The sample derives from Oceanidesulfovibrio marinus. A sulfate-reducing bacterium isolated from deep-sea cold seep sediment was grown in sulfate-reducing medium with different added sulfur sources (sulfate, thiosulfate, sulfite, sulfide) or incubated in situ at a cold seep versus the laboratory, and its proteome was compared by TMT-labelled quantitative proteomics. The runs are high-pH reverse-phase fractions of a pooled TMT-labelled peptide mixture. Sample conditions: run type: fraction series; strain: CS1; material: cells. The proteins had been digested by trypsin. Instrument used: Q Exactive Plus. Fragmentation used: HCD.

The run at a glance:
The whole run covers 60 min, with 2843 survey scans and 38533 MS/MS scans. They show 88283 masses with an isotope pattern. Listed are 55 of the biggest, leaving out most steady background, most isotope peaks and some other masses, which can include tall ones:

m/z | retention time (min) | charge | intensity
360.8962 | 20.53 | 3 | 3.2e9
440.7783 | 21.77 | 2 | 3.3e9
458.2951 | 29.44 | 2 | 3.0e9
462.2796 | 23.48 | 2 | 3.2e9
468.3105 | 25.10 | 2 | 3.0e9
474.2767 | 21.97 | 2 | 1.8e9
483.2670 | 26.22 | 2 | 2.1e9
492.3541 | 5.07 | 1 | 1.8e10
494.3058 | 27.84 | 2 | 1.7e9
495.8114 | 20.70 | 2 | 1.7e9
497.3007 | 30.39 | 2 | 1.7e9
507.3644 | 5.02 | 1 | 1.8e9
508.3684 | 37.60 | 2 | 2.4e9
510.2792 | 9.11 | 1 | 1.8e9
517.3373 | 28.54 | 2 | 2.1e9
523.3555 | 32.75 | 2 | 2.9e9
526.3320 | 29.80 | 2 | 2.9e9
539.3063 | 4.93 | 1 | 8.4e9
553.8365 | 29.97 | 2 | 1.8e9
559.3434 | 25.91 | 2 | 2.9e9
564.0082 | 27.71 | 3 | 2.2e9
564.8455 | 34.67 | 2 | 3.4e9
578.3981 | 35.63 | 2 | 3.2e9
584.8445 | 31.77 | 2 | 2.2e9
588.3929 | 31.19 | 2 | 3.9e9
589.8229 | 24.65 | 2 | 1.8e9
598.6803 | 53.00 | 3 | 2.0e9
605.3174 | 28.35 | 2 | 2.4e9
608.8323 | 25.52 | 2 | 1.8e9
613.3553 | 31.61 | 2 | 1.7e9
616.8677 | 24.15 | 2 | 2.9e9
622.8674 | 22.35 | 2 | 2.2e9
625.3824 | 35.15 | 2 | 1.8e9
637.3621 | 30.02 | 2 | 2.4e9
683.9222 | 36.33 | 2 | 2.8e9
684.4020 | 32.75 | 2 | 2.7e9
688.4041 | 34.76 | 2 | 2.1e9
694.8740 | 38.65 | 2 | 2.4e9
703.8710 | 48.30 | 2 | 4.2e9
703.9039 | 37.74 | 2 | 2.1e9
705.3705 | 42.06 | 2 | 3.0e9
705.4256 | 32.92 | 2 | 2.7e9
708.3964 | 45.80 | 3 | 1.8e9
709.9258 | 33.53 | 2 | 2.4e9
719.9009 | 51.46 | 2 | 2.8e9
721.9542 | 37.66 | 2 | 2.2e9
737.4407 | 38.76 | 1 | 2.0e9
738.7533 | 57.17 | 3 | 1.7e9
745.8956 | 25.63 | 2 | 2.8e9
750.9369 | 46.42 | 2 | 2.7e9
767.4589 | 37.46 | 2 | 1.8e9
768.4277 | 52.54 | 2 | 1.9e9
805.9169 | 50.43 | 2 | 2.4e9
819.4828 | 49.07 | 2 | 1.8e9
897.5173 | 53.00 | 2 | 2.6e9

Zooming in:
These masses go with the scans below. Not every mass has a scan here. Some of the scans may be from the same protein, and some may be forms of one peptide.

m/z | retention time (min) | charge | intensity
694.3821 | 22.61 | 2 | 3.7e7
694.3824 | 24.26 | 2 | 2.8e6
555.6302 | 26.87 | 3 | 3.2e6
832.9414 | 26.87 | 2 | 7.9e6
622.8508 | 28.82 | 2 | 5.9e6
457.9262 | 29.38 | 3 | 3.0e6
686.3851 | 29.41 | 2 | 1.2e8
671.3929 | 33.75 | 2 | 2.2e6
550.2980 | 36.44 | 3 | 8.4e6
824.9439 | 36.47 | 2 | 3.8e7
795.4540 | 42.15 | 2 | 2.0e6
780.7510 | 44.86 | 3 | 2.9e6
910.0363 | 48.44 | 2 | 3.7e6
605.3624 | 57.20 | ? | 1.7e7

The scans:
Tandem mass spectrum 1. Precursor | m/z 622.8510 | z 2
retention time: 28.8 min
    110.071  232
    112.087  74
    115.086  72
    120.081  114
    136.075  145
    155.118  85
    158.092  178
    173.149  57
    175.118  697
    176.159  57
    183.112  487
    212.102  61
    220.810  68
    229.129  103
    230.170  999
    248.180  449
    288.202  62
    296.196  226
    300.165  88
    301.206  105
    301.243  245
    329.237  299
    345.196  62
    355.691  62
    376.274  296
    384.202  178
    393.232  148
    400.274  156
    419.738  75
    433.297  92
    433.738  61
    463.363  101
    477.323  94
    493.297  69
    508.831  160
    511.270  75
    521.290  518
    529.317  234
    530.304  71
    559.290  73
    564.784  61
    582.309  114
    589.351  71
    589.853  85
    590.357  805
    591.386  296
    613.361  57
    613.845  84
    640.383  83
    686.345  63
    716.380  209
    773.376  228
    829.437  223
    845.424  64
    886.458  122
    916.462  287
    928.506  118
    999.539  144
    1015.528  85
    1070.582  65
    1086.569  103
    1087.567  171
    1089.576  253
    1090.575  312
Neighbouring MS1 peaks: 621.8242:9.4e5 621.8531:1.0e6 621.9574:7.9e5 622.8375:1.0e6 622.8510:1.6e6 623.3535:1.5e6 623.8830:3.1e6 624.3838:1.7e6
Assigned peaks: 112.087 immonium R-NH3 | 158.092 y1-NH3 | 175.118 y1 | 229.129 y2-NH3 | 230.170 tag ion | 300.165 y3-NH3 | 301.243 a1 | 329.237 b1 | 400.274 b2 | 529.317 b3 | 530.304 y6 | 613.845 p-H2O++ | 716.380 y7 | 829.437 b6 | 845.424 y8 | 916.462 y9 | 928.506 b7 | 999.539 b8 | 1070.582 b9
Top candidate: [TMT6plex]-VAEWGGVAAR 0.99

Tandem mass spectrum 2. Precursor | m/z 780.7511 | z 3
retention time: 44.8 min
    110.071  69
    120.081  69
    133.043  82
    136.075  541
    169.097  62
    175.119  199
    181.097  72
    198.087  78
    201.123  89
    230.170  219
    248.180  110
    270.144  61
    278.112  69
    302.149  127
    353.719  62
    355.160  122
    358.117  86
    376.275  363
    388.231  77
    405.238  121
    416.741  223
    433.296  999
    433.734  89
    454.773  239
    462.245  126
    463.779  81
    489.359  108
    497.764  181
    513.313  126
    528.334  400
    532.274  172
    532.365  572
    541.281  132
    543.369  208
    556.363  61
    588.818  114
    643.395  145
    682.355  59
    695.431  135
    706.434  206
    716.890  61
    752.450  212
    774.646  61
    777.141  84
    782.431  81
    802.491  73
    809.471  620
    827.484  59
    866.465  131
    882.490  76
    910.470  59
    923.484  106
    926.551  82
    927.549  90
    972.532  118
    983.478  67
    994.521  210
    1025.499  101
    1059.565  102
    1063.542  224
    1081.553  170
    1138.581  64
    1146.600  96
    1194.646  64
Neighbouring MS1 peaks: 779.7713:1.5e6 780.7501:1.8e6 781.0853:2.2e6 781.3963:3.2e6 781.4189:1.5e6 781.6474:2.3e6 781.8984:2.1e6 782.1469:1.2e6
Assigned peaks: 133.043 immonium C(cam) | 136.075 immonium Y | 201.123 TV internal | 230.170 tag ion | 278.112 YGG internal | 376.275 y1 | 405.238 y6++ | 433.296 y2 | 532.365 y3 | 543.369 b3 | 695.431 y4 | 706.434 b4 | 752.450 y5 | 809.471 y6 | 866.465 b5 | 923.484 b6 | 972.532 y7 | 994.521 b7 | 1059.565 y8 | 1063.542 b8-H2O | 1081.553 b8 | 1146.600 y9 | 1194.646 b9
Top candidate: [TMT6plex]-ITVYC[Carbamidomethyl]GASLSSYGGYVGK[TMT6plex] 0.99

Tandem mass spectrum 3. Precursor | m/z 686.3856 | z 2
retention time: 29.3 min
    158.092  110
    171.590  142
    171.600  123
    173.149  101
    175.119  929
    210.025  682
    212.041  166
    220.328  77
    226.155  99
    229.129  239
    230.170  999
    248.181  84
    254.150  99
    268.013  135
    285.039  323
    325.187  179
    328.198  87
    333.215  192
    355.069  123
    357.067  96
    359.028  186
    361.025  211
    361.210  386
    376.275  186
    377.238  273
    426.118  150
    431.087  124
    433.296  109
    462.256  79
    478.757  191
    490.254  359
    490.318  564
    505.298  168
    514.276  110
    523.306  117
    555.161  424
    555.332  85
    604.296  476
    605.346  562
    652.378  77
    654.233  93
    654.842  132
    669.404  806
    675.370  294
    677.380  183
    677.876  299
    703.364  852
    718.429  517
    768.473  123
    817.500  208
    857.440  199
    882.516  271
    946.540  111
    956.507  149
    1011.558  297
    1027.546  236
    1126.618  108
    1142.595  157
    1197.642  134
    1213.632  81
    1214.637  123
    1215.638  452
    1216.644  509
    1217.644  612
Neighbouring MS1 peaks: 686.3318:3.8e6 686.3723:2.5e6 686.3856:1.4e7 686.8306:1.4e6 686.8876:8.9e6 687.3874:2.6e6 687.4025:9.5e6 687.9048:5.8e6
Assigned peaks: 158.092 y1-NH3 | 175.119 y1 | 229.129 y2-NH3 | 230.170 tag ion | 254.150 VPG internal | 325.187 PGVA internal | 328.198 y3-NH3 | 333.215 a1 | 361.210 b1 | 462.256 a2 | 490.254 b2 | 604.296 b3 | 652.378 y7-NH3 | 669.404 y7 | 675.370 a4 | 677.380 p-H2O++ | 677.876 p-NH3++ | 703.364 b4 | 768.473 y8 | 857.440 b6 | 882.516 y9 | 956.507 b7 | 1011.558 y10 | 1027.546 b8 | 1126.618 b9 | 1197.642 b10
Top candidate: [TMT6plex]-MENVPGVAVAR 0.99

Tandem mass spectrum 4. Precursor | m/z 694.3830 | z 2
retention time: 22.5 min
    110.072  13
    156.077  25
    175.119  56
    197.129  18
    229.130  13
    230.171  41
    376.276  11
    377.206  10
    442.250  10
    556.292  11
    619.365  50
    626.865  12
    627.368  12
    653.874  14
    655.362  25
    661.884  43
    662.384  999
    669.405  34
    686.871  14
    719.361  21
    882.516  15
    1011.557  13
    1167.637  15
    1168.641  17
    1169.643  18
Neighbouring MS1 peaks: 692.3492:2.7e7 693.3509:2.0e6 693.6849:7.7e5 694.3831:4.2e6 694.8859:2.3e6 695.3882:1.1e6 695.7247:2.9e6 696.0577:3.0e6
Against scan 3, this peptide measures about 15.99 Da heavier. Recurring here: that scan's y1, y7, y9 and y10. Moved by the same mass: scan 3's b1 to 377.206, b4 to 719.361.
Assigned peaks: 175.119 y1 | 229.130 y2-NH3 | 230.171 tag ion | 377.206 b1 | 442.250 b2-CH4SO | 556.292 b3-CH4SO | 655.362 b4-CH4SO | 662.384 p-CH4SO++ | 669.405 y7 | 719.361 b4 | 882.516 y9 | 1011.557 y10
Top candidate: [TMT6plex]-M[Oxidation]ENVPGVAVAR 0.90

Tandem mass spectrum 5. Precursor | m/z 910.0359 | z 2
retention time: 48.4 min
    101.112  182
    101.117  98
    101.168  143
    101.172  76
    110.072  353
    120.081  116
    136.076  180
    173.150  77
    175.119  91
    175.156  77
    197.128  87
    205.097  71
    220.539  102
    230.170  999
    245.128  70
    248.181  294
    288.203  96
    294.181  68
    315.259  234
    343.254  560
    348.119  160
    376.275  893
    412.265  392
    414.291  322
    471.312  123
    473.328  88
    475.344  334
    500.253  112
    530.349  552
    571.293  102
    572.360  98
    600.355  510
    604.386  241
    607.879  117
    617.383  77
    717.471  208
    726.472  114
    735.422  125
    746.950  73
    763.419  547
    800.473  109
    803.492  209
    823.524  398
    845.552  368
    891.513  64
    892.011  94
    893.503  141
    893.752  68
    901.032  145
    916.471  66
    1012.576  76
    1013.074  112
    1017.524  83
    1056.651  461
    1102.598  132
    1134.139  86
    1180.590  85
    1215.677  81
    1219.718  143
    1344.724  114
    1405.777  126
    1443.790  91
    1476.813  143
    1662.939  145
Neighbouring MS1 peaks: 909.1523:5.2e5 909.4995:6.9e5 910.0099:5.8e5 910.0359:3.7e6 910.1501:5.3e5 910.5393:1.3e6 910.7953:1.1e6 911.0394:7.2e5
Assigned peaks: 136.076 immonium Y | 230.170 tag ion | 315.259 a1 | 343.254 b1 | 376.275 y1 | 414.291 b2 | 471.312 b3 | 475.344 y2 | 572.360 a4 | 600.355 b4 | 604.386 y3 | 717.471 y4 | 735.422 a5 | 763.419 b5 | 901.032 p-H2O++ | 1056.651 y7 | 1102.598 b8 | 1215.677 b9 | 1219.718 y8 | 1344.724 b10 | 1405.777 y10 | 1443.790 b11 | 1476.813 y11
Top candidate: [TMT6plex]-IAGEYPLEIEVK[TMT6plex] 0.99

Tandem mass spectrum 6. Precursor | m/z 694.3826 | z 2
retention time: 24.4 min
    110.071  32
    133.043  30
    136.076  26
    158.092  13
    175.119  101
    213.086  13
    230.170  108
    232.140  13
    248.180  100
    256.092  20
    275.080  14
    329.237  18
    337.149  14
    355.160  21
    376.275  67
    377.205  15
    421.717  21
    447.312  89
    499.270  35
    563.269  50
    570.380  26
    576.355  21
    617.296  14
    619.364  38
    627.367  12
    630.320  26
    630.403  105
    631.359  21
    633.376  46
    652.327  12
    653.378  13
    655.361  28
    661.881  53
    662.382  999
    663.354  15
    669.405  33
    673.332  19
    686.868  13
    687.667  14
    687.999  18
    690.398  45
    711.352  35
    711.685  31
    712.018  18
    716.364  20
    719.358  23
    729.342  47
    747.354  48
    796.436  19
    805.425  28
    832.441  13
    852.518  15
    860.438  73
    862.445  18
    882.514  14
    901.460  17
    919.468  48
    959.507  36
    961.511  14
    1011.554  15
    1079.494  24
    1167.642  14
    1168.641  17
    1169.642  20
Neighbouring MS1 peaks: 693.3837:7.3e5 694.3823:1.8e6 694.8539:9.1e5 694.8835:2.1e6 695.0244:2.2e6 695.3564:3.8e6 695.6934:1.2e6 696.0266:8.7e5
Same precursor as scan 4, but 2 min later. The peaks in common include scan 4's b1, b4, y1, y7, y9 and y10.
Assigned peaks: 158.092 y1-NH3 | 175.119 y1 | 230.170 tag ion | 377.205 b1 | 655.361 b4-CH4SO | 662.382 p-CH4SO++ | 669.405 y7 | 719.358 b4 | 882.514 y9 | 1011.554 y10
Top candidate: [TMT6plex]-M[Oxidation]ENVPGVAVAR 0.90

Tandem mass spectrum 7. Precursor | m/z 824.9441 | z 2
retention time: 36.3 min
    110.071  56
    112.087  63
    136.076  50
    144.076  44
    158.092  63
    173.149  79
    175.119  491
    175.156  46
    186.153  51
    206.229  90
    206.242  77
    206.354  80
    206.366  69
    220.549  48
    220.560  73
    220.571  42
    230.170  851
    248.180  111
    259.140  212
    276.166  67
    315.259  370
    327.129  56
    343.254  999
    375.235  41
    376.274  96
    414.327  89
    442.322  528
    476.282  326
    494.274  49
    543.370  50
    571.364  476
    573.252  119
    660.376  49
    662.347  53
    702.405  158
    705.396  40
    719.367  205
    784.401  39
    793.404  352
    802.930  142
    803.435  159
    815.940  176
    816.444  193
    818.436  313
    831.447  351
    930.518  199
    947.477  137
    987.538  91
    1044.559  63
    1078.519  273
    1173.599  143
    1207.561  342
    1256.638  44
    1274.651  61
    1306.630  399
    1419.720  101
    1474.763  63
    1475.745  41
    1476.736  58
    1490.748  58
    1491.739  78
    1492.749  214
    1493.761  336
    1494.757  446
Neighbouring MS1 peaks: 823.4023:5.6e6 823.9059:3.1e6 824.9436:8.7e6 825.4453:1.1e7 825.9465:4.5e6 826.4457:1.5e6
Assigned peaks: 112.087 immonium R-NH3 | 158.092 y1-NH3 | 175.119 y1 | 230.170 tag ion | 259.140 y2-NH3 | 276.166 y2 | 315.259 a1 | 343.254 b1 | 375.235 y3 | 414.327 a2 | 442.322 b2 | 476.282 y4 | 543.370 a3 | 571.364 b3 | 662.347 y6 | 702.405 b4 | 719.367 y7 | 815.940 p-H2O++ | 816.444 p-H2O++ isotope | 818.436 y8 | 831.447 b5 | 930.518 b6 | 947.477 y9 | 987.538 b7 | 1044.559 b8 | 1078.519 y10 | 1173.599 b9 | 1207.561 y11 | 1256.638 b10-H2O | 1274.651 b10 | 1306.630 y12 | 1474.763 b12
Top candidate: [TMT6plex]-LVEMEVGGETVTR 0.99

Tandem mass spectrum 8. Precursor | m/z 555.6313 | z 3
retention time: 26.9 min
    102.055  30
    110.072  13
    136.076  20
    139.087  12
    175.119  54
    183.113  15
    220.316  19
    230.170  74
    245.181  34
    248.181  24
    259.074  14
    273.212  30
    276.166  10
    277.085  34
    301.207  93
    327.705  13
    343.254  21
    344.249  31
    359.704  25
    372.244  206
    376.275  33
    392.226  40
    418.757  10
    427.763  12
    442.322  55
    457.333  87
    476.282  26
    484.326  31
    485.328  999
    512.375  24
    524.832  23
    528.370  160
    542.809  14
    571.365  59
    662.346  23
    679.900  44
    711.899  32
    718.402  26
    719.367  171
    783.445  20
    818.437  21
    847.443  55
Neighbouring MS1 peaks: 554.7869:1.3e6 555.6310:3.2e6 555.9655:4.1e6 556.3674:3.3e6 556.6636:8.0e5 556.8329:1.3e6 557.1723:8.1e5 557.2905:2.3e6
Compared with scan 7, this peptide measures about 16.00 Da heavier. The peaks in common include scan 7's b2, b3, y1, y2, y4, y6, y7 and y8. Moved by the same mass: that scan's b4 to 718.402, b5 to 847.443.
Assigned peaks: 102.055 immonium E | 175.119 y1 | 230.170 tag ion | 276.166 y2 | 343.254 b1 | 442.322 b2 | 476.282 y4 | 571.365 b3 | 662.346 y6 | 718.402 b4 | 719.367 y7 | 783.445 b5-CH4SO | 818.437 y8 | 847.443 b5
Top candidate: [TMT6plex]-LVEM[Oxidation]EVGGETVTR 0.99

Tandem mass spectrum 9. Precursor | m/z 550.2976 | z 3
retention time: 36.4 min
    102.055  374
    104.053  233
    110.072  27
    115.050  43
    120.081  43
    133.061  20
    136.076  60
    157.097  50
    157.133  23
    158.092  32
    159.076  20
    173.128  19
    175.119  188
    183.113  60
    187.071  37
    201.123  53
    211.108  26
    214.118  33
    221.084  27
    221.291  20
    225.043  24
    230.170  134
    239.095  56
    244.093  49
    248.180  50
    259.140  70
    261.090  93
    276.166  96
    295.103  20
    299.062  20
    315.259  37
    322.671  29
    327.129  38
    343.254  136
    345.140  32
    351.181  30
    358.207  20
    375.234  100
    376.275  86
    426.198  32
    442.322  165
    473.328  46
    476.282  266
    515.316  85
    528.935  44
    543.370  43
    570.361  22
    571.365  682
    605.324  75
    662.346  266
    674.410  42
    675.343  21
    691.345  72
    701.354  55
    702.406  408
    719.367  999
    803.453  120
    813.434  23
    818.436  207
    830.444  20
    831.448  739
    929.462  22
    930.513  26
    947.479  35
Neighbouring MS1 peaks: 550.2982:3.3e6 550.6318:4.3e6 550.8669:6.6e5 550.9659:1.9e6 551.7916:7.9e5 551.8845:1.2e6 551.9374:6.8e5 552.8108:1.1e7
Same neutral mass as scan 7, at another charge and at about the same time. Recurring here: scan 7's y1, y2, y3, y4, y6, y7, y8 and y9.
Assigned peaks: 102.055 immonium E | 104.053 immonium M | 115.050 GG internal | 157.097 VG internal | 158.092 y1-NH3 | 159.076 GE-CO internal | 173.128 TV-CO internal | 175.119 y1 | 183.113 TV-H2O internal | 187.071 GE internal | 201.123 TV internal | 214.118 VGG internal | 230.170 tag ion | 244.093 GGE internal | 259.140 y2-NH3 | 261.090 EM internal | 276.166 y2 | 315.259 a1 | 322.671 y6-H2O++ | 343.254 b1 | 345.140 GGET internal | 351.181 y7-H2O++ | 358.207 y3-NH3 | 375.234 y3 | 442.322 b2 | 476.282 y4 | 543.370 a3 | 571.365 b3 | 605.324 y5 | 662.346 y6 | 674.410 a4 | 701.354 y7-H2O | 702.406 b4 | 719.367 y7 | 803.453 a5 | 813.434 b5-H2O | 818.436 y8 | 831.448 b5 | 929.462 y9-H2O | 930.513 b6 | 947.479 y9
Top candidate: [TMT6plex]-LVEMEVGGETVTR 0.99

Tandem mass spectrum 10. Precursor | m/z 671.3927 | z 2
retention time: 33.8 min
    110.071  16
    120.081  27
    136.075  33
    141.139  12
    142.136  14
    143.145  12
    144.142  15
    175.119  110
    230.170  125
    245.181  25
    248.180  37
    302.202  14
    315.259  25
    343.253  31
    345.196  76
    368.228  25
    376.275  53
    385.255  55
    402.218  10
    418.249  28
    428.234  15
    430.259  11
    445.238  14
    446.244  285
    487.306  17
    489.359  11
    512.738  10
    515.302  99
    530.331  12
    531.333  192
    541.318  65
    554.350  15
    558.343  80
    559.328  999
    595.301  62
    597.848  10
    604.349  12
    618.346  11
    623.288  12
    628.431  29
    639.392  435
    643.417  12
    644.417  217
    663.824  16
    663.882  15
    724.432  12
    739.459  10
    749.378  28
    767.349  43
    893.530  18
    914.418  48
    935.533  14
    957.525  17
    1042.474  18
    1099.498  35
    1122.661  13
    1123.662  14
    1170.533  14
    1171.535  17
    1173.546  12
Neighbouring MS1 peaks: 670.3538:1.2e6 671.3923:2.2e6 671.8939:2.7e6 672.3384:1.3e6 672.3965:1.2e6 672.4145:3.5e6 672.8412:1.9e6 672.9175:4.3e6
Assigned peaks: 175.119 y1 | 230.170 tag ion | 315.259 a1 | 343.253 b1 | 368.228 y3-NH3 | 385.255 y3 | 554.350 b3-CH4SO | 618.346 b3 | 639.392 p-CH4SO++ | 724.432 y6 | 893.530 b6-CH4SO | 935.533 y8-CH4SO | 957.525 b6
Top candidate: [TMT6plex]-LM[Oxidation]QPLEPLR 0.90

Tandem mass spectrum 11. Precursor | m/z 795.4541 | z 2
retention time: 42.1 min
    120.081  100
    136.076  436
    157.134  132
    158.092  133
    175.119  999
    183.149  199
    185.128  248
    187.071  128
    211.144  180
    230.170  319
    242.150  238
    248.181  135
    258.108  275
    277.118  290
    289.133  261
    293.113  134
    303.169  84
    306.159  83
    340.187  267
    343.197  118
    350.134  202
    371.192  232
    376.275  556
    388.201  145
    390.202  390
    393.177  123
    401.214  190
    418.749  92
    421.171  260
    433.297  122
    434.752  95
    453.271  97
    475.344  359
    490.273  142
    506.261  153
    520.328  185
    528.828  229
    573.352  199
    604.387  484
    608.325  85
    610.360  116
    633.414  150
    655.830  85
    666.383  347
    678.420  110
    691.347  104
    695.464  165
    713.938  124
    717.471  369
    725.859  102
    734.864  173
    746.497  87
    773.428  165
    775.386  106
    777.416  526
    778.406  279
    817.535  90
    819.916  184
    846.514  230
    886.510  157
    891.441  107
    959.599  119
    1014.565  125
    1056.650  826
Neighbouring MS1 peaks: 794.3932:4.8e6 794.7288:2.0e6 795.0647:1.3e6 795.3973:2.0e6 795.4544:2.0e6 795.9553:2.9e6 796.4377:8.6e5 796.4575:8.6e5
Relative to scan 5, this peptide measures about 229.16 Da lighter. Shared peaks include scan 5's y1, y2, y3, y4 and y7. Moved by the same mass: scan 5's b2 to 185.128, b3 to 242.150, b4 to 371.192.
Assigned peaks: 136.076 immonium Y | 157.134 a2 | 185.128 b2 | 230.170 tag ion | 242.150 b3 | 258.108 AGE internal | 340.187 PLE internal | 343.197 a4 | 350.134 GEY internal | 371.192 b4 | 376.275 y1 | 421.171 AGEY internal | 453.271 PLEI internal | 475.344 y2 | 528.828 y7++ | 604.387 y3 | 610.360 y8++ | 717.471 y4 | 846.514 y5 | 959.599 y6 | 1056.650 y7
Top candidate: IAGEYPLEIEVK[TMT6plex] 0.99

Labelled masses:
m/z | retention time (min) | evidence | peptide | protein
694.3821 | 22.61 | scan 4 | [TMT6plex]-M[Oxidation]ENVPGVAVAR | CoB--CoM heterodisulfide reductase iron-sulfur subunit A family protein (A0ABX6NAY8)
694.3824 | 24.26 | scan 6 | [TMT6plex]-M[Oxidation]ENVPGVAVAR | CoB--CoM heterodisulfide reductase iron-sulfur subunit A family protein (A0ABX6NAY8)
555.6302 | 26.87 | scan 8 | [TMT6plex]-LVEM[Oxidation]EVGGETVTR | CoB--CoM heterodisulfide reductase iron-sulfur subunit A family protein (A0ABX6NAY8)
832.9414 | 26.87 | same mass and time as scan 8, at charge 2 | [TMT6plex]-LVEM[Oxidation]EVGGETVTR | CoB--CoM heterodisulfide reductase iron-sulfur subunit A family protein (A0ABX6NAY8)
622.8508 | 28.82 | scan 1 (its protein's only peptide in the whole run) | [TMT6plex]-VAEWGGVAAR | UDP-glucuronosyltransferase (A0ABX6NBP7) (rests on one peptide)
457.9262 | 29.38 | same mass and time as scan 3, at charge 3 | [TMT6plex]-MENVPGVAVAR | CoB--CoM heterodisulfide reductase iron-sulfur subunit A family protein (A0ABX6NAY8)
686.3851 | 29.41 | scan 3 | [TMT6plex]-MENVPGVAVAR | CoB--CoM heterodisulfide reductase iron-sulfur subunit A family protein (A0ABX6NAY8)
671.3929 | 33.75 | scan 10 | [TMT6plex]-LM[Oxidation]QPLEPLR | CoB--CoM heterodisulfide reductase iron-sulfur subunit A family protein (A0ABX6NAY8)
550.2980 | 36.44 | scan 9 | [TMT6plex]-LVEMEVGGETVTR | CoB--CoM heterodisulfide reductase iron-sulfur subunit A family protein (A0ABX6NAY8)
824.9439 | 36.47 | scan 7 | [TMT6plex]-LVEMEVGGETVTR | CoB--CoM heterodisulfide reductase iron-sulfur subunit A family protein (A0ABX6NAY8)
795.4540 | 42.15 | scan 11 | IAGEYPLEIEVK[TMT6plex] | CoB--CoM heterodisulfide reductase iron-sulfur subunit A family protein (A0ABX6NAY8)
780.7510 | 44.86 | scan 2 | [TMT6plex]-ITVYC[Carbamidomethyl]GASLSSYGGYVGK[TMT6plex] | CoB--CoM heterodisulfide reductase iron-sulfur subunit A family protein (A0ABX6NAY8)
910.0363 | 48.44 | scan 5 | [TMT6plex]-IAGEYPLEIEVK[TMT6plex] | CoB--CoM heterodisulfide reductase iron-sulfur subunit A family protein (A0ABX6NAY8)
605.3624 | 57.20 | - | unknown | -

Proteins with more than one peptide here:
- Scans 2, 3, 4, 5, 6, 7, 8, 9, 10 and 11: 5 peptides of CoB--CoM heterodisulfide reductase iron-sulfur subunit A family protein (E8L03_01880, A0ABX6NAY8). These scans cover residues 53-63, 152-160, 233-250, 440-451 and 579-591 of its 655 residues.